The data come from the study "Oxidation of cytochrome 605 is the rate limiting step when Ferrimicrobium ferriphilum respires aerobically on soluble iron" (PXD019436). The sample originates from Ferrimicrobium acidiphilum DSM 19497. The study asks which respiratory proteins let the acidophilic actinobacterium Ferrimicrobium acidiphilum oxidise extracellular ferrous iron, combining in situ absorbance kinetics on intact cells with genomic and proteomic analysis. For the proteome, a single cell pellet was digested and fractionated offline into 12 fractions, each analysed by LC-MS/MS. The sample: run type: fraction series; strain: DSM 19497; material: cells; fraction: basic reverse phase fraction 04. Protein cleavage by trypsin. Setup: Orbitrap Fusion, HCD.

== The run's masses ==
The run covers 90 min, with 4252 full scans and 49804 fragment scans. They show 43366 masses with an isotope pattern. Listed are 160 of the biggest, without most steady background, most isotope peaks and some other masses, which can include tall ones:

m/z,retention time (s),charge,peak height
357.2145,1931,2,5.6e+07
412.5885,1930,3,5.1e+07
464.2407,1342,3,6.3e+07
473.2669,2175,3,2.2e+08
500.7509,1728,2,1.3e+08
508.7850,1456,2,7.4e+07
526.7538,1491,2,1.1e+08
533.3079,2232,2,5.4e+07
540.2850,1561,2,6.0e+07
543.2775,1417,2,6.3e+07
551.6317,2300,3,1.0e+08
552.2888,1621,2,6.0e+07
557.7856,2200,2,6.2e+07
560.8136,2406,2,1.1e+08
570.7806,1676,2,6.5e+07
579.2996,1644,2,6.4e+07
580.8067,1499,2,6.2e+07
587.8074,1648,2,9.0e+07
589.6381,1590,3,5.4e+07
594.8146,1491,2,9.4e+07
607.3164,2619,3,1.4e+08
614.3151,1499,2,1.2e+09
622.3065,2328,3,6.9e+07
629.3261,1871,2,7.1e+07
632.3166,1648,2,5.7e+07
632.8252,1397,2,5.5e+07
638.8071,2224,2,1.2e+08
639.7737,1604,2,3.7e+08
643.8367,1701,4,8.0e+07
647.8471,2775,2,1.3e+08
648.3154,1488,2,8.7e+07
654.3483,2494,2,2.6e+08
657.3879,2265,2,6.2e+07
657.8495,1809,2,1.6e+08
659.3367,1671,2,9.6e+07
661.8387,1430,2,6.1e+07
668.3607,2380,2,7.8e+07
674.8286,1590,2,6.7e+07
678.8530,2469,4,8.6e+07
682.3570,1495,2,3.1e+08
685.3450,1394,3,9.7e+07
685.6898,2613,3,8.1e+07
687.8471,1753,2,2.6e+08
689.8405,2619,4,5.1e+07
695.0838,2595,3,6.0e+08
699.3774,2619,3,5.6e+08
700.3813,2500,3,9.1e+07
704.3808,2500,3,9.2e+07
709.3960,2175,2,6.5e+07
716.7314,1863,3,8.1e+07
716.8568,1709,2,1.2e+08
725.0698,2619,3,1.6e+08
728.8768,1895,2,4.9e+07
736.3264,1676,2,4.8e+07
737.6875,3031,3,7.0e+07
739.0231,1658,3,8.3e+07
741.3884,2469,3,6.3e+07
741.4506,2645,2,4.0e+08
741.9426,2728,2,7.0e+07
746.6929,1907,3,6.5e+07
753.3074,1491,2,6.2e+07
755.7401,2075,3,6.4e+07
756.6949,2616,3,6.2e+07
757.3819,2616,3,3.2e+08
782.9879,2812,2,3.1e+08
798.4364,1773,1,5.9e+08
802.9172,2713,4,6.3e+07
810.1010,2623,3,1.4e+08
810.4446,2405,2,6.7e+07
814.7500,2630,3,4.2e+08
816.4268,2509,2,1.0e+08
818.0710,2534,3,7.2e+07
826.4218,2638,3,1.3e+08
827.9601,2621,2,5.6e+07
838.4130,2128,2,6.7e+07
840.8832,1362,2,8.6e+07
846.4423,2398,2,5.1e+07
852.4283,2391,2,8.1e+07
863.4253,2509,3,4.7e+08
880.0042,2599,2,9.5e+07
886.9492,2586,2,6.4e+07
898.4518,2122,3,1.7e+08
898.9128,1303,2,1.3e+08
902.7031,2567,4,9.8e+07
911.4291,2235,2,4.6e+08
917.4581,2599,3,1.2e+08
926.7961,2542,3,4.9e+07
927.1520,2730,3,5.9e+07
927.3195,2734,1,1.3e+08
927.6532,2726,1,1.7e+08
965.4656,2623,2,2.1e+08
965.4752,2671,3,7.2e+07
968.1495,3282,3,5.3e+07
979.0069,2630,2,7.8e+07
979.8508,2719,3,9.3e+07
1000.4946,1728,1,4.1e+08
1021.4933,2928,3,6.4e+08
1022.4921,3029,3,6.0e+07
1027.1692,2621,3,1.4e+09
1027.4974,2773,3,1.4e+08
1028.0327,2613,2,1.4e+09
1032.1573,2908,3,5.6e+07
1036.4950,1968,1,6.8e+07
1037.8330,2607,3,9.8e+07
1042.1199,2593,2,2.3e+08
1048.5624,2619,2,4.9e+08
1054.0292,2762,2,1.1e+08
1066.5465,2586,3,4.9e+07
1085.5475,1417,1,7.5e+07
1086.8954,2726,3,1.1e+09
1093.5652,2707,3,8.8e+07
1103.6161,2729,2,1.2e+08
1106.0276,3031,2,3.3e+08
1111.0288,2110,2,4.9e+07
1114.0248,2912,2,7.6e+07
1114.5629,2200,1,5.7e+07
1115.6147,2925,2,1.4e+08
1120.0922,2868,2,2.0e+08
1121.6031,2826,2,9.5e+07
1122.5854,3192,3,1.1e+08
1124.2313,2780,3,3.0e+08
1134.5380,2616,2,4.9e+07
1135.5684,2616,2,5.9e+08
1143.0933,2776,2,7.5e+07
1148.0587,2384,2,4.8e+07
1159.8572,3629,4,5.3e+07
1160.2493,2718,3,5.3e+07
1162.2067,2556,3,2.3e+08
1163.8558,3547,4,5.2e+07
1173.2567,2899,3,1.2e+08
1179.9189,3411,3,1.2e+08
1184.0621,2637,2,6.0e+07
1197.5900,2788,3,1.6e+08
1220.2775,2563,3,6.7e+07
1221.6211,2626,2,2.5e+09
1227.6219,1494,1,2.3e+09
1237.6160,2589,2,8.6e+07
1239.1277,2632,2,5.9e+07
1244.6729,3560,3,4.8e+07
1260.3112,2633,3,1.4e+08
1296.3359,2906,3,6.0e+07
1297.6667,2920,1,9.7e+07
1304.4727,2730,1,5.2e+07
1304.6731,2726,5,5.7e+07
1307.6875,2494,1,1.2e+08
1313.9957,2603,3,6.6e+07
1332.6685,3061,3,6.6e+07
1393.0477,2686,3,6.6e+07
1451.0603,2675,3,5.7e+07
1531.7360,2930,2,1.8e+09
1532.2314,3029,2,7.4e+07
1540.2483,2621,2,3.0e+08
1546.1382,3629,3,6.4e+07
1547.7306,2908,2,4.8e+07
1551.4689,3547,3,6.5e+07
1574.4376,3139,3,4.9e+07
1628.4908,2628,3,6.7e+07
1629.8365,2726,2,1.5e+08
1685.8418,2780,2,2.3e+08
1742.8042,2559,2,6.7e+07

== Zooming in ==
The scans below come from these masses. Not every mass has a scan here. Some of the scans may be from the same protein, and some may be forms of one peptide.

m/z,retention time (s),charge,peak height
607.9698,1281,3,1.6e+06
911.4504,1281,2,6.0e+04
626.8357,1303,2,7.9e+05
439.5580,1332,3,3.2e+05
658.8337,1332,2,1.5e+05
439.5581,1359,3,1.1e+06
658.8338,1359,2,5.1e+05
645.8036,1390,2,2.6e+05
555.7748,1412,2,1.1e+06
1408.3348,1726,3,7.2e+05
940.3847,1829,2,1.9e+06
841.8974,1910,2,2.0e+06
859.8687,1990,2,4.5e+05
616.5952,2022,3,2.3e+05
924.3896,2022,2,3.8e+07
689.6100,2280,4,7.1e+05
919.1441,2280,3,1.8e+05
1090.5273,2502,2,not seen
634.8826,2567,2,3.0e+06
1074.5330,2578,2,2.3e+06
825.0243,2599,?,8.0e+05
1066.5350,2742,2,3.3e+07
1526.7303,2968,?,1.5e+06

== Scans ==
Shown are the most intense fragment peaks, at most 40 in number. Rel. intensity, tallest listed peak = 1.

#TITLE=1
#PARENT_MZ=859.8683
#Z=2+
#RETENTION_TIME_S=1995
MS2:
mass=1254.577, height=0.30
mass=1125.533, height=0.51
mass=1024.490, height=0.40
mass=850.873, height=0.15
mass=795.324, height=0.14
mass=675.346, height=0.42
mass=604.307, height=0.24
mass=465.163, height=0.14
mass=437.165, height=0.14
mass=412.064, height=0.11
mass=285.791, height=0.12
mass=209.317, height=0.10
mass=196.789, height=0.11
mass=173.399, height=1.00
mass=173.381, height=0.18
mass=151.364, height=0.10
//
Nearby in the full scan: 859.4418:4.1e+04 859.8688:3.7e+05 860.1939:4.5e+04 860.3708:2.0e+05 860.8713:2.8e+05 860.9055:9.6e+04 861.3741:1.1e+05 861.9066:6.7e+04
Ion assignments: y5 (604.307); y6 (675.346); y8 (1024.490); y9 (1125.533); y10 (1254.577); b4 (465.163); a4 (437.165); p-18^2 (850.873)
Ranked matches: {"GEDYETYWATQAER": 0.90}

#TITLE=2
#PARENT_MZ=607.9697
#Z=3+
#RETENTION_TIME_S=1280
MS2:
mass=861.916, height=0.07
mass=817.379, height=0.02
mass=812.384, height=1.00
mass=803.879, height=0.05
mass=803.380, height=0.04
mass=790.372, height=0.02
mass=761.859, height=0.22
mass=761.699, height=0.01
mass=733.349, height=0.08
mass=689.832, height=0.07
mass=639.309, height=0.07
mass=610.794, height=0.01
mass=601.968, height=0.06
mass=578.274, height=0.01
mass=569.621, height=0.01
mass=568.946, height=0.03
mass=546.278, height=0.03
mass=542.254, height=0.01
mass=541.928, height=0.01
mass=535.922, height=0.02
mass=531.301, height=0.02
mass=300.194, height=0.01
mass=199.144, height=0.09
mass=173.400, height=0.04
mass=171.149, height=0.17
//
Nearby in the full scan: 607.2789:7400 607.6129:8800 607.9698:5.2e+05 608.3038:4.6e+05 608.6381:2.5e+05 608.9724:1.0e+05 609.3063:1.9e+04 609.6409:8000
Ion assignments: y4 (531.301); y10^2 (546.278); y11^2 (610.794); y12^2 (639.309); y13^2 (689.832); y15^2 (761.859); y16^2 (812.384); y16^3 (541.928); y17^2 (861.916); b2 (199.144); b3 (300.194); y16-18^2 (803.380); a2 (171.149); p-18^3 (601.968); y16-18^2+i (803.879)
Ranked matches: {"VVTGSTGESGTLSDAERR": 0.99}

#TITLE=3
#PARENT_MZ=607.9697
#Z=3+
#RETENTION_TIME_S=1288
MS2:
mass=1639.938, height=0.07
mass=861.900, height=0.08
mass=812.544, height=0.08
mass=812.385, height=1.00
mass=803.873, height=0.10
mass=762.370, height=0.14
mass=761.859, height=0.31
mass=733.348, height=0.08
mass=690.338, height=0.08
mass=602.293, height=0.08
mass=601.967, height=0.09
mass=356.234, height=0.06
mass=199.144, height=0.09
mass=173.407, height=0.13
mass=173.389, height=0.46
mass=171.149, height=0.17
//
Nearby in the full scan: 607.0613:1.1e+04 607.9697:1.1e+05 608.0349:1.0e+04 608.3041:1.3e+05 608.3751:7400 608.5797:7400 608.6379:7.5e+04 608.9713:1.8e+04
The same precursor as scan 2 and at about the same time. Shared peaks include scan 2's b2, y15^2, y16^2 and y17^2.
Ion assignments: y6 (733.348); y15^2 (761.859); y16^2 (812.385); y17^2 (861.900); b2 (199.144); y16-17^2 (803.873); a2 (171.149); p-18^3 (601.967); p-17^3 (602.293)
Ranked matches: {"VVTGSTGESGTLSDAERR": 0.60}

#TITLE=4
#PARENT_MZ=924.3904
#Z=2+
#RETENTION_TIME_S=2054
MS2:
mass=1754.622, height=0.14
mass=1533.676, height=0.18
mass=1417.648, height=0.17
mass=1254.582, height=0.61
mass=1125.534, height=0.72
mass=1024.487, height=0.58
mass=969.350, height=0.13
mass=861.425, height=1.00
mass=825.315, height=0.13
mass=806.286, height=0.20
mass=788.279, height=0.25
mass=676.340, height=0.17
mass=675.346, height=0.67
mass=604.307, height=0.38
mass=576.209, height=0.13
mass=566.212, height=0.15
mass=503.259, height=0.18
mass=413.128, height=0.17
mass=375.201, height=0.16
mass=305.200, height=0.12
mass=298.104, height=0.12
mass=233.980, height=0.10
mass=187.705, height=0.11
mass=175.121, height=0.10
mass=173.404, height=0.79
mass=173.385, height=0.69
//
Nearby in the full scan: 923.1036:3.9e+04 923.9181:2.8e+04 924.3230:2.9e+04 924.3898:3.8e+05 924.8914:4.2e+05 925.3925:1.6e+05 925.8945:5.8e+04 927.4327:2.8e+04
Relative to scan 1, the neutral mass is about 129.04 Da heavier. Recurring here: scan 1's y5, y6, y8, y9 and y10.
Ion assignments: y1 (175.121); y3 (375.201); y4 (503.259); y5 (604.307); y6 (675.346); y7 (861.425); y8 (1024.487); y9 (1125.534); y10 (1254.582); y11 (1417.648); b3-18 (298.104); b4-18 (413.128); b7-18 (806.286); b8-18 (969.350)
Ranked matches: {"EGEDYETYWATQAER": 0.99}

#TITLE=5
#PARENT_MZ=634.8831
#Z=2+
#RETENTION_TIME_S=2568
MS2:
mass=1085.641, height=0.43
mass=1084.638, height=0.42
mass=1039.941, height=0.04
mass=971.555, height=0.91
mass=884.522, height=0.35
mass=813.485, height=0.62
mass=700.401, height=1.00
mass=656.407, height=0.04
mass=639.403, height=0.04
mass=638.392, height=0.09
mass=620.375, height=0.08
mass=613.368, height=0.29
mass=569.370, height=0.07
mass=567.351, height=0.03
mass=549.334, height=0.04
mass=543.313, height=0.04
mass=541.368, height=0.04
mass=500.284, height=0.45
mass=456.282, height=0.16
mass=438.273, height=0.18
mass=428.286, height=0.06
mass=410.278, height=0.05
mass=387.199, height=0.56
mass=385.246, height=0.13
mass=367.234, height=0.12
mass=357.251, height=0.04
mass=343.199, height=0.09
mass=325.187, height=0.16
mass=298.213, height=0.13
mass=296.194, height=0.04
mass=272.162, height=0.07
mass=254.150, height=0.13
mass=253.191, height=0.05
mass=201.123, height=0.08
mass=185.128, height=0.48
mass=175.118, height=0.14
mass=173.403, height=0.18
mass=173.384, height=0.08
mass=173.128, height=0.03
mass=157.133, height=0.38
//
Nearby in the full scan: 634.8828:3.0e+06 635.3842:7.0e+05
Ion assignments: y1 (175.118); y3 (387.199); y4 (500.284); y5 (613.368); y6 (700.401); y7 (813.485); y8 (884.522); y9 (971.555); y10 (1084.638); b2 (185.128); b3 (298.213); b4 (385.246); b5 (456.282); b6 (569.370); b4-18 (367.234); b5-18 (438.273); b7-18 (638.392); a2 (157.133); a4 (357.251); a5 (428.286); a6 (541.368); int LS-28 (173.128); int LS (201.123); int LSA-18 (254.150); int LSA (272.162); y10+i (1085.641)
Ranked matches: {"AILSALSLLPDR": 0.99}

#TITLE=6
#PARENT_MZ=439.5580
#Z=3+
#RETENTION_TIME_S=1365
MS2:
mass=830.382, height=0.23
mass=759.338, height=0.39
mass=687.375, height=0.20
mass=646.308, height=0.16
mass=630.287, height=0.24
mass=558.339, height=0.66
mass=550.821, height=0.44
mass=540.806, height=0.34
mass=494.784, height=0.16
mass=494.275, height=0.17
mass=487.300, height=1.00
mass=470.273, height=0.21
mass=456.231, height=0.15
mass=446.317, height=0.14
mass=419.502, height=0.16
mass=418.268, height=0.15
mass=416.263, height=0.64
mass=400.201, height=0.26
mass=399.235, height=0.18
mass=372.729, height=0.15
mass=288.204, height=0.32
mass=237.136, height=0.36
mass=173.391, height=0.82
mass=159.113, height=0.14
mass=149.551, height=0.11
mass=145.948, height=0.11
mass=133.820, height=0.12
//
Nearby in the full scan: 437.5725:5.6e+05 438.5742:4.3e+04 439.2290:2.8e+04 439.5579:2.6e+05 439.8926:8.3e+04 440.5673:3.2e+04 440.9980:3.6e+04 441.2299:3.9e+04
Ion assignments: y2 (288.204); y3 (416.263); y4 (487.300); y5 (558.339); y6 (687.375); b2 (237.136); b3 (400.201); b5 (630.287); b6 (759.338); b7 (830.382); y3-17 (399.235); y4-17 (470.273)
Ranked matches: {"VHYTEQ(deam)AAQLR": 0.99}

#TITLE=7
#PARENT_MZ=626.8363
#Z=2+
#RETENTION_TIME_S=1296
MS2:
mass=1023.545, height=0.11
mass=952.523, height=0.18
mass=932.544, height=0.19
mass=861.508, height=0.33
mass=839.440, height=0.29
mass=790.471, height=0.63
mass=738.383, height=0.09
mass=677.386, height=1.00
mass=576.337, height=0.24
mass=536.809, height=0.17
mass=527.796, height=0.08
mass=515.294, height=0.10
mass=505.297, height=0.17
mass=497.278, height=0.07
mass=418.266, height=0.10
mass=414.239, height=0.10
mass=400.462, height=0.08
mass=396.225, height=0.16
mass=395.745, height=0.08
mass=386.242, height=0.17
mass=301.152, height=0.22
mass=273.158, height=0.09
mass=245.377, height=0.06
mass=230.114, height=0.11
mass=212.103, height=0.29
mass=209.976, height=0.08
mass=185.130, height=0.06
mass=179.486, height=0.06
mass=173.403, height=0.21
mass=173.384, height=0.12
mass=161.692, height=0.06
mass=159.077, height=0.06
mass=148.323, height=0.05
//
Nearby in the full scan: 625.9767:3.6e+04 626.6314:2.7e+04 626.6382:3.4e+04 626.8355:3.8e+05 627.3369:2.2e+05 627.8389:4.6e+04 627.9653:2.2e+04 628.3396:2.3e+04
Ion assignments: -
Ranked matches: none found

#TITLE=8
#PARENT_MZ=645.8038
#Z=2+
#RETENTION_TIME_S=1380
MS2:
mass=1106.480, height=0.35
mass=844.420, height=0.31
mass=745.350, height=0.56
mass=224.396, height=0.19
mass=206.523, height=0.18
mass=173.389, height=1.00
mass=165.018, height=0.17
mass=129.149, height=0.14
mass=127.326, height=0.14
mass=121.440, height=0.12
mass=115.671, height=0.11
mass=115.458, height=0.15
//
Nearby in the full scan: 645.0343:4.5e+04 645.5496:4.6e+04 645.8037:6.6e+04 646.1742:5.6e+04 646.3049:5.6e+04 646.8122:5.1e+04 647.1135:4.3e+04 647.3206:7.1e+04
Ion assignments: y7 (745.350); y8 (844.420); y10 (1106.480)
Ranked matches: {"AIDM(ox)VEADASPR": 0.90}

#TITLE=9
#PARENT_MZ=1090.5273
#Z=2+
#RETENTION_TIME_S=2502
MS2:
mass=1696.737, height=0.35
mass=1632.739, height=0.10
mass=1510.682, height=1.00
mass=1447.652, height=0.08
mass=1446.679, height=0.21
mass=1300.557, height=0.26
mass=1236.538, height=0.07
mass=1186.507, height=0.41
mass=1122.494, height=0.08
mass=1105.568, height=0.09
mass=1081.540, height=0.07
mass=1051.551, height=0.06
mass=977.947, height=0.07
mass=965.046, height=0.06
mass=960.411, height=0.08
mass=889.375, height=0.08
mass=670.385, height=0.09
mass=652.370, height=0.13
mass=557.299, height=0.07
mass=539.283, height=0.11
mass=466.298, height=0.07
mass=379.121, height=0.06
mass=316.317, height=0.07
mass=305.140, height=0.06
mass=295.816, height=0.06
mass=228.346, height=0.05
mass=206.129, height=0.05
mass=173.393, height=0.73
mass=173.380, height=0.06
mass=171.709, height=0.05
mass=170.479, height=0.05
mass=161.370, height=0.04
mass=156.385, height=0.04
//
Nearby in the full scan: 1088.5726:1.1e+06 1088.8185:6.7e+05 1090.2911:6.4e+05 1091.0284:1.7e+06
Ion assignments: y5 (889.375); y6 (960.411); y8 (1186.507); y9 (1300.557); y11 (1510.682); y13 (1696.737); b7 (670.385); b5-18 (466.298); b7-18 (652.370); p-18^2 (1081.540)
Ranked matches: {"IIGTVGEPINPEAWM(ox)W(diox)YR": 0.20, "IIGTVGEPINPEAW(diox)M(ox)WYR": 0.15}

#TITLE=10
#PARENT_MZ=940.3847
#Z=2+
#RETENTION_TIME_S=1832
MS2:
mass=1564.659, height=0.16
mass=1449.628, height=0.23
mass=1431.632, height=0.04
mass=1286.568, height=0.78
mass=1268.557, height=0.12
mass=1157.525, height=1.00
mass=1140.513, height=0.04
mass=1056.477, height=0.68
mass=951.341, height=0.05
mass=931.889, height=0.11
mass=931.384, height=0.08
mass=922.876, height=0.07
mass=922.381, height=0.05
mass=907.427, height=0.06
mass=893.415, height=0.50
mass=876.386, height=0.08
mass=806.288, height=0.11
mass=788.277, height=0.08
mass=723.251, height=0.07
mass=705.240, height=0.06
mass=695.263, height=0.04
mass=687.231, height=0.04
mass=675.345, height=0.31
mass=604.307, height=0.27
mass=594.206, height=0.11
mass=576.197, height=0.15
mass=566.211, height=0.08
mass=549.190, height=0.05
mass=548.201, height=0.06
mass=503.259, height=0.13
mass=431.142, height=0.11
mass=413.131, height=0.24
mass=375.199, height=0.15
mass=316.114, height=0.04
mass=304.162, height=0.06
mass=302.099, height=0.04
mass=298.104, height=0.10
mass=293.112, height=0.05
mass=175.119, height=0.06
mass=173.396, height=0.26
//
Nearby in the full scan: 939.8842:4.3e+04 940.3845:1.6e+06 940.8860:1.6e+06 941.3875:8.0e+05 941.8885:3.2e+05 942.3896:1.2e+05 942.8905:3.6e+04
Relative to scan 4, the neutral mass is about 31.99 Da heavier. Recurring here: that scan's y1, y3, y4, y5 and y6. Moved by the same mass: that scan's y7 to 893.415, y8 to 1056.477, y9 to 1157.525, y10 to 1286.568, y11 to 1449.628.
Ion assignments: y1 (175.119); y2 (304.162); y3 (375.199); y4 (503.259); y5 (604.307); y6 (675.345); y7 (893.415); y8 (1056.477); y9 (1157.525); y10 (1286.568); y11 (1449.628); y12 (1564.659); b3 (316.114); b4 (431.142); b5 (594.206); b6 (723.251); y7-17 (876.386); y10-18 (1268.557); y11-18 (1431.632); b3-18 (298.104); b4-18 (413.131); b5-18 (576.197); b6-18 (705.240); b7-18 (806.288); a5 (566.211); p-18^2 (931.384); int YE (293.112); int GED (302.099); p-18^2+i (931.889)
Ranked matches: {"EGEDYETYW(diox)ATQAER": 0.90}

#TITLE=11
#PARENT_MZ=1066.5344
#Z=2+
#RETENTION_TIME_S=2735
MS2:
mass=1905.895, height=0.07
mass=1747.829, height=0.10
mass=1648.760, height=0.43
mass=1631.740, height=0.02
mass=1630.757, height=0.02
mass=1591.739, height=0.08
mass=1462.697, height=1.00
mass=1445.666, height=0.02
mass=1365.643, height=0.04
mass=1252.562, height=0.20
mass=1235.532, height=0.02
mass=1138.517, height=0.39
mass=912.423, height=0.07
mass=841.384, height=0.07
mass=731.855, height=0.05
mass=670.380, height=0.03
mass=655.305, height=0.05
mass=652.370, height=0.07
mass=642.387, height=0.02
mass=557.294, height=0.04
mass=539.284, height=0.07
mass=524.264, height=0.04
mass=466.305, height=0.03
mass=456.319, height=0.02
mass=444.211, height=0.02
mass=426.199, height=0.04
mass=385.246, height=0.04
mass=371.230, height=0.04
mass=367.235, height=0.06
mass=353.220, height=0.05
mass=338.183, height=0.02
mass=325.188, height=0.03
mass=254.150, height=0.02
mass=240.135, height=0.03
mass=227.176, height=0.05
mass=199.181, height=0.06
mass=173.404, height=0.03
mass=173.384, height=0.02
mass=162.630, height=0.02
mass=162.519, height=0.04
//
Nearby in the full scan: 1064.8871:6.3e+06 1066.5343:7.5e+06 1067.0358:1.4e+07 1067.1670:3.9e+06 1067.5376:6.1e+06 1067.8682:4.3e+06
Ion assignments: y2 (338.183); y3 (524.264); y4 (655.305); y5 (841.384); y6 (912.423); y8 (1138.517); y9 (1252.562); y10 (1365.643); y11 (1462.697); y11^2 (731.855); y12 (1591.739); y13 (1648.760); y14 (1747.829); y16 (1905.895); b2 (227.176); b4 (385.246); b7 (670.380); y9-17 (1235.532); y11-17 (1445.666); y13-18 (1630.757); y13-17 (1631.740); b4-18 (367.235); b5-18 (466.305); b7-18 (652.370); a2 (199.181); a7 (642.387); int PIN (325.188); int IGTV (371.230)
Ranked matches: {"IIGTVGEPINPEAWMWYR": 0.99}

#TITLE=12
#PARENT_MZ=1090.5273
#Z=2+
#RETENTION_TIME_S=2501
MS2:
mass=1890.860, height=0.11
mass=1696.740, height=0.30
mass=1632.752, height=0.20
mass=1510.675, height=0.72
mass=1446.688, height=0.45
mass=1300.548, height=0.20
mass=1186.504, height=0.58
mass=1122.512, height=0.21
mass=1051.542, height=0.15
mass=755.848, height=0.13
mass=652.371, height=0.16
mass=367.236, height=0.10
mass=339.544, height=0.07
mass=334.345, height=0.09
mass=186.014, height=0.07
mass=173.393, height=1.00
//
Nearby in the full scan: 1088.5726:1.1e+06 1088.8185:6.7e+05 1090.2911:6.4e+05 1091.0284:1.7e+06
Ion assignments: y8 (1186.504); y9 (1300.548); y11 (1510.675); y11^2 (755.848); y13 (1696.740); y8-64 (1122.512); y11-64 (1446.688); y13-64 (1632.752); b4-18 (367.236); b7-18 (652.371)
Ranked matches: {"IIGTVGEPINPEAWM(ox)W(diox)YR": 0.15, "IIGTVGEPINPEAW(diox)M(ox)WYR": 0.15}

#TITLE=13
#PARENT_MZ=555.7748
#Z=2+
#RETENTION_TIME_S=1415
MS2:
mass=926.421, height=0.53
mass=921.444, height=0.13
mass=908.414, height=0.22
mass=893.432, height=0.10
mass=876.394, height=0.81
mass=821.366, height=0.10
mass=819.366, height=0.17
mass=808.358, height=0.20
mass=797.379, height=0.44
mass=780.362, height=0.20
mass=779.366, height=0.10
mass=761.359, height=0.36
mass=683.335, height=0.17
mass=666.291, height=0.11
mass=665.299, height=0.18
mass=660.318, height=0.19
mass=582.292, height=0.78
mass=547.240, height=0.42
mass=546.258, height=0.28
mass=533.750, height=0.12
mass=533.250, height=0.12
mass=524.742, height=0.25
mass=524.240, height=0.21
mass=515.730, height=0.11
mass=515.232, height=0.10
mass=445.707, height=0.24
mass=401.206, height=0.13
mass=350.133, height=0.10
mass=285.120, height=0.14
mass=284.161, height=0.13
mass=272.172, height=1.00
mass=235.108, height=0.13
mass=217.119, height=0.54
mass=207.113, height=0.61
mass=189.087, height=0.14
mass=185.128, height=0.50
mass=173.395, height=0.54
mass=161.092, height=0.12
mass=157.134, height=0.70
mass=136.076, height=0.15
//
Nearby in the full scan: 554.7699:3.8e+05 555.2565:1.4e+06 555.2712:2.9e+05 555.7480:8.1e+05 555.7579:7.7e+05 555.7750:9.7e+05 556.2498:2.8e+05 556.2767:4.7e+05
Ion assignments: y2 (285.120); y5 (582.292); y6 (683.335); y7 (797.379); y8 (926.421); b2 (185.128); y7-18 (779.366); y8-18 (908.414); a2 (157.134)
Ranked matches: {"ALENTPSIEH": 0.99}

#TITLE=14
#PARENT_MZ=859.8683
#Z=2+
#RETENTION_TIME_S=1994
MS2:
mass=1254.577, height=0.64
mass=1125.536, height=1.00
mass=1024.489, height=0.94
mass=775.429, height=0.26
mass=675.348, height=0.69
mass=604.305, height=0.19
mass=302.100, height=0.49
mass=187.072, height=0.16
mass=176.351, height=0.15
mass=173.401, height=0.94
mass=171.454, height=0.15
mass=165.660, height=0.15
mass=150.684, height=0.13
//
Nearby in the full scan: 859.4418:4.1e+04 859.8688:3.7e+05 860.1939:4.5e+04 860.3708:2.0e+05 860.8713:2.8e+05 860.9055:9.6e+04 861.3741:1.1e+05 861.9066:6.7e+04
Same precursor as scan 1 and at about the same time. Shared peaks include scan 1's y5, y6, y8, y9 and y10.
Ion assignments: y5 (604.305); y6 (675.348); y8 (1024.489); y9 (1125.536); y10 (1254.577); b2 (187.072); b3 (302.100)
Ranked matches: {"GEDYETYWATQAER": 0.99}

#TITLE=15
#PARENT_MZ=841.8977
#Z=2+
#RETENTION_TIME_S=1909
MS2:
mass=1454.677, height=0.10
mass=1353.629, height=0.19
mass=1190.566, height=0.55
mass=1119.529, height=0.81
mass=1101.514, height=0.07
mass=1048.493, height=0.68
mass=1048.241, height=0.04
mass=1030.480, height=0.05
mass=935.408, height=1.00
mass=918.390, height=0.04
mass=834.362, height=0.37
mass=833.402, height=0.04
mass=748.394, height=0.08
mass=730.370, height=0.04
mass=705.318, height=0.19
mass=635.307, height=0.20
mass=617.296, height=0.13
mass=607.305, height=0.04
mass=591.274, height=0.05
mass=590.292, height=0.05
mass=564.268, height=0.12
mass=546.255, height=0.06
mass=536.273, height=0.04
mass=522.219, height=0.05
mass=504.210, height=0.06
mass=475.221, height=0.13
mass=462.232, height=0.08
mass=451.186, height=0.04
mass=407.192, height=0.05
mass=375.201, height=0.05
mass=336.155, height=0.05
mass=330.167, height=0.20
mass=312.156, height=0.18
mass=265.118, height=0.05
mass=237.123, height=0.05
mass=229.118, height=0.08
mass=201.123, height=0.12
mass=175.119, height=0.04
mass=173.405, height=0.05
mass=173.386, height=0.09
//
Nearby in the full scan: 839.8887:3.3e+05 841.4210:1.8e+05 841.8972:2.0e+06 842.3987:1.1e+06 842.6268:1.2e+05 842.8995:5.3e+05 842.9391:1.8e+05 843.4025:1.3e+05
Ion assignments: y1 (175.119); y3 (375.201); y4 (462.232); y5 (591.274); y6 (705.318); y7 (834.362); y8 (935.408); y9 (1048.493); y10 (1119.529); y11 (1190.566); y12 (1353.629); y13 (1454.677); b2 (229.118); b3 (330.167); b5 (564.268); b6 (635.307); b7 (748.394); y8-17 (918.390); y9-18 (1030.480); y10-18 (1101.514); b3-18 (312.156); b4-18 (475.221); b5-18 (546.255); b6-18 (617.296); a2 (201.123); a5 (536.273); a6 (607.305); int TY-28 (237.123); int TY (265.118); int TYA (336.155); int TYAA (407.192)
Ranked matches: {"DITYAALTENQ(deam)SAER": 0.55, "DITYAALTEN(deam)QSAER": 0.40}

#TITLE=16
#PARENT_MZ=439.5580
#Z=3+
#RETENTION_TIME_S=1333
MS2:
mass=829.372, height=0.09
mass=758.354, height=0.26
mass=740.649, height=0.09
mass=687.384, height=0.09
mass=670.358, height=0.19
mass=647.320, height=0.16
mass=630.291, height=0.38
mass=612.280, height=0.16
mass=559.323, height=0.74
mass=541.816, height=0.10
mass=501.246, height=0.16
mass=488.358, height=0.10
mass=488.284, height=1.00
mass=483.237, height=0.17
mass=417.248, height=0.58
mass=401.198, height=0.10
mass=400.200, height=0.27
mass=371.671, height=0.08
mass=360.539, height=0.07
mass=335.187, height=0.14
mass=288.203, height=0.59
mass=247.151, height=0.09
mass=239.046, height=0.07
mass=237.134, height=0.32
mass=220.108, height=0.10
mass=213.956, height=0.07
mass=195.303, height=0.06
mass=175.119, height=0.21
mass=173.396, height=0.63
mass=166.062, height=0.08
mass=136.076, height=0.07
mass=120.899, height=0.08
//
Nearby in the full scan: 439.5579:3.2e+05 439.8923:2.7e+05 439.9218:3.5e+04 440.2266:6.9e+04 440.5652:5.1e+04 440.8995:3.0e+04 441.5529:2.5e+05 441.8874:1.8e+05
Same precursor as scan 6. A modification may sit on another residue here, which would move the fragments between the two sites. The peaks in common include that scan's b2, b3, b5, y2 and y6.
Ion assignments: y1 (175.119); y2 (288.203); y3 (417.248); y4 (488.284); y5 (559.323); y6 (687.384); b2 (237.134); b3 (400.200); b4 (501.246); b5 (630.291); b6 (758.354); y6-17 (670.358); b4-18 (483.237); b5-18 (612.280); immonium Y (136.076)
Ranked matches: {"VHYTEQAAQ(deam)LR": 0.99}

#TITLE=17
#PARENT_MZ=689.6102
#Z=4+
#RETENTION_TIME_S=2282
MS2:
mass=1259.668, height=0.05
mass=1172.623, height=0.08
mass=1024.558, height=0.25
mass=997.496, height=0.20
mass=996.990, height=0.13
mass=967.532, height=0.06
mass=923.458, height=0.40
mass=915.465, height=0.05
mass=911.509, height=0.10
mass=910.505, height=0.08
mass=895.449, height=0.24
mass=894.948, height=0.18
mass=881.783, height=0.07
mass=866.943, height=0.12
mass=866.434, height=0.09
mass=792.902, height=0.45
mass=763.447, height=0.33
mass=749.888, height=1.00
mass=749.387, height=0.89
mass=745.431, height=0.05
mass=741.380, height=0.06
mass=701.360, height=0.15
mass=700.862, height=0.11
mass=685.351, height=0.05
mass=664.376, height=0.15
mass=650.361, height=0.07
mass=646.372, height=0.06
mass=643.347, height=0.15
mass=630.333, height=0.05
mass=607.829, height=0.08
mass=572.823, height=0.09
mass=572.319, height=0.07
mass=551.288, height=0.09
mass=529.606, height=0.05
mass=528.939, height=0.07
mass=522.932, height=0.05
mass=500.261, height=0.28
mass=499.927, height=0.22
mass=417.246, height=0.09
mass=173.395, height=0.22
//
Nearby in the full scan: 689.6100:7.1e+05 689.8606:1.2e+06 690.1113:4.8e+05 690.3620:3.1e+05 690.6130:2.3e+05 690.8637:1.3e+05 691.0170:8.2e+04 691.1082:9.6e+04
Ion assignments: y4 (417.246); y10^2 (551.288); y11^2 (607.829); y12^2 (643.347); y13^2 (700.862); y14^2 (749.387); y14^3 (499.927); y15^2 (792.902); y15^3 (528.939); y16^2 (866.434); y17^2 (894.948); y18^2 (923.458); y19^2 (996.990); b7 (664.376); b8 (763.447); b10 (967.532); b11 (1024.558); b7-18 (646.372); b8-18 (745.431); p-17^4 (685.351); y14^3+i (500.261); y13^2+i (701.360); y14^2+i (749.888); y16^2+i (866.943); y17^2+i (895.449); y19^2+i (997.496)
Ranked matches: {"IGAVHSVVFGGFSPDALADRINDAQAK": 0.90}

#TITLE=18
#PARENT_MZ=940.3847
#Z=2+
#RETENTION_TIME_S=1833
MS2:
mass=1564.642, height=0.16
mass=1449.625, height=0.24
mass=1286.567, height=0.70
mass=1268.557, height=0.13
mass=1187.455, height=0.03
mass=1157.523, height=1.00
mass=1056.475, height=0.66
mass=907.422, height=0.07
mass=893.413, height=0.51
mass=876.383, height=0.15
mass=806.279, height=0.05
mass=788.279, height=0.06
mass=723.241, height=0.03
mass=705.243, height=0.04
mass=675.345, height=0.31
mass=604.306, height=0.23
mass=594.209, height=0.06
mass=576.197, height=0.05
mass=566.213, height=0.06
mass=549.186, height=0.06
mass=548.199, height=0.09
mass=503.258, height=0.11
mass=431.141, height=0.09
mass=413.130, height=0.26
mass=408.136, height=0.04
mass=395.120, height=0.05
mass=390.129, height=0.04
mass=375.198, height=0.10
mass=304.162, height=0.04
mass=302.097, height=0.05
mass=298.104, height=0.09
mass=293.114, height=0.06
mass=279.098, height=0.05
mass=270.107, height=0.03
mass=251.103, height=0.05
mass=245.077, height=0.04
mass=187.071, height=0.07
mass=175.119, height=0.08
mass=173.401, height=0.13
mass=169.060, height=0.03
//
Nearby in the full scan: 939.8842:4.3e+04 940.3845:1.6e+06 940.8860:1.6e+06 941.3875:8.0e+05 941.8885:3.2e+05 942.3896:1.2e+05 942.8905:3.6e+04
Same precursor as scan 10 and at about the same time. Recurring here: scan 10's y5, y6, y7, y8, y9, y10, y11 and y12.
Ion assignments: y1 (175.119); y2 (304.162); y3 (375.198); y4 (503.258); y5 (604.306); y6 (675.345); y7 (893.413); y8 (1056.475); y9 (1157.523); y10 (1286.567); y11 (1449.625); y12 (1564.642); b2 (187.071); b4 (431.141); b5 (594.209); b6 (723.241); y7-17 (876.383); y10-18 (1268.557); b2-18 (169.060); b3-18 (298.104); b4-18 (413.130); b5-18 (576.197); b6-18 (705.243); b7-18 (806.279); a5 (566.213); int ED (245.077); int DY-28 (251.103); int DY (279.098); int YE (293.114); int GED (302.097)
Ranked matches: {"EGEDYETYW(diox)ATQAER": 0.90}

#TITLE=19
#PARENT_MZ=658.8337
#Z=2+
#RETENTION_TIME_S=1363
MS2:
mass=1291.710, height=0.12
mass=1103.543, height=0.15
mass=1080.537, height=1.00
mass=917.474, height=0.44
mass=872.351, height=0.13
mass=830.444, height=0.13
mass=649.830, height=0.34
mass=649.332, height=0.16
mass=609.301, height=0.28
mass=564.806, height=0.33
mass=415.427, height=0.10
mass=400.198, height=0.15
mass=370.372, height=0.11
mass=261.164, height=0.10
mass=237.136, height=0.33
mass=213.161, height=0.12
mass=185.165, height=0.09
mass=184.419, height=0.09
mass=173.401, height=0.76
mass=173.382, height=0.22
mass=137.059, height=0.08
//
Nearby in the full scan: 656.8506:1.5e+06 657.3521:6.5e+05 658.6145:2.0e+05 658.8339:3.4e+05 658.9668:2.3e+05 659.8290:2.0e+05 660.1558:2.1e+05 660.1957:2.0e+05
Ion assignments: y8 (917.474); y9 (1080.537); y10^2 (609.301); b2 (237.136); b3 (400.198); p-18^2 (649.830)
Ranked matches: {"VHYTEQ(deam)AAQLR": 0.40, "VHYTEQAAQ(deam)LR": 0.35}

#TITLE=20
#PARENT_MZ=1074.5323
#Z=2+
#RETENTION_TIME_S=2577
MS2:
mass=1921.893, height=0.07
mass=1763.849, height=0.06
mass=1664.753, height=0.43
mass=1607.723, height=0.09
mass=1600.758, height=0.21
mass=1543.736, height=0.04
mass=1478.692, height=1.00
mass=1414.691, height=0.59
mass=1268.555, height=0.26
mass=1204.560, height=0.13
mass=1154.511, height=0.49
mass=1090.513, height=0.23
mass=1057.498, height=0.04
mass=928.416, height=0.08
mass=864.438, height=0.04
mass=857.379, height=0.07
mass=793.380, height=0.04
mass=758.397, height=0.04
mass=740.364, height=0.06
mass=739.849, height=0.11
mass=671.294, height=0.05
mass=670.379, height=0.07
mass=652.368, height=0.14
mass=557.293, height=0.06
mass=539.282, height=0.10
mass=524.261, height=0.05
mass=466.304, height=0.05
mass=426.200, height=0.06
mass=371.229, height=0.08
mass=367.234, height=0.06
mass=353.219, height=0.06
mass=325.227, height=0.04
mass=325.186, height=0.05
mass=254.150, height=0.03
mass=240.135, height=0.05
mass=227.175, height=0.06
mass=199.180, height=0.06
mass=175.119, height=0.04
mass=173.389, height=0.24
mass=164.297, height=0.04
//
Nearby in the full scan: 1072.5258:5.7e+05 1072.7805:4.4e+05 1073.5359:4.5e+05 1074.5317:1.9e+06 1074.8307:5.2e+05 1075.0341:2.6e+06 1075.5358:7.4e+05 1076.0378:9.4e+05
Relative to scan 11, this peptide measures about 16.00 Da heavier. Recurring here: scan 11's b2, b7 and y3. Shifted by that mass: scan 11's y4 to 671.294, y5 to 857.379, y6 to 928.416, y8 to 1154.511, y9 to 1268.555.
Ion assignments: y1 (175.119); y3 (524.261); y4 (671.294); y5 (857.379); y6 (928.416); y8 (1154.511); y9 (1268.555); y11 (1478.692); y11^2 (739.849); y12 (1607.723); y13 (1664.753); y16 (1921.893); b2 (227.175); b7 (670.379); y5-64 (793.380); y8-64 (1090.513); y9-64 (1204.560); y11-64 (1414.691); y12-64 (1543.736); y13-64 (1600.758); b4-18 (367.234); b5-18 (466.304); b7-18 (652.368); a2 (199.180); int PIN (325.186); int IGTV (371.229)
Ranked matches: {"IIGTVGEPINPEAWM(ox)WYR": 0.99}

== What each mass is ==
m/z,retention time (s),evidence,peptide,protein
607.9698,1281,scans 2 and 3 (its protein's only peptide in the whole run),VVTGSTGESGTLSDAERR,dapA1 (rests on one peptide)
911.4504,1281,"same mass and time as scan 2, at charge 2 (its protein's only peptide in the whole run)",VVTGSTGESGTLSDAERR,dapA1 (rests on one peptide)
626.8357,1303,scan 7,unassigned,-
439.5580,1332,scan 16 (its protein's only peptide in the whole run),VHYTEQAAQ(deam)LR,yocK (rests on one peptide)
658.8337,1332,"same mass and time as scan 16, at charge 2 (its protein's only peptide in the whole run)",VHYTEQAAQ(deam)LR,yocK (rests on one peptide)
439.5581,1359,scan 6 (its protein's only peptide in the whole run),VHYTEQ(deam)AAQLR,yocK (rests on one peptide)
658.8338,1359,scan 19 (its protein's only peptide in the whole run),VHYTEQ(deam)AAQLR (only a guess),"yocK, if the peptide is right (rests on one peptide)"
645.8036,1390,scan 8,AIDM(ox)VEADASPR,ybeZ
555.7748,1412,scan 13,ALENTPSIEH,acsA2
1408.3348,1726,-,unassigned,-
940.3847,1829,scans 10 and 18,EGEDYETYW(diox)ATQAER,acsA2
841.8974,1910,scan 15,DITYAALTENQ(deam)SAER (site uncertain),acsA2
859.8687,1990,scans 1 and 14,GEDYETYWATQAER,acsA2
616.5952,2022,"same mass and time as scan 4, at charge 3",EGEDYETYWATQAER,acsA2
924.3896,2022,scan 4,EGEDYETYWATQAER,acsA2
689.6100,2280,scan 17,IGAVHSVVFGGFSPDALADRINDAQAK,acsA2
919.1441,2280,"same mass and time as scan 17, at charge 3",IGAVHSVVFGGFSPDALADRINDAQAK,acsA2
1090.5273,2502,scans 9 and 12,IIGTVGEPINPEAWM(ox)W(diox)YR (only a guess),"acsA2, if the peptide is right"
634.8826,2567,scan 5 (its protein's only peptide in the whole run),AILSALSLLPDR,kynU (rests on one peptide)
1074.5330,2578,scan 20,IIGTVGEPINPEAWM(ox)WYR,acsA2
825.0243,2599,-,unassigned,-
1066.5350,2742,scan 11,IIGTVGEPINPEAWMWYR,acsA2
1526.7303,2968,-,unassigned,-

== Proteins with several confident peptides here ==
- Scans 1, 4, 10, 11, 13, 14, 15, 17, 18 and 20: 6 peptides of Acetate--CoA ligase (acsA2, A0A0D8FRT3). These scans cover residues 38-52, 158-184, 208-217, 235-249 and 383-400 of its 659 residues. Scans 9 and 12 may belong here too.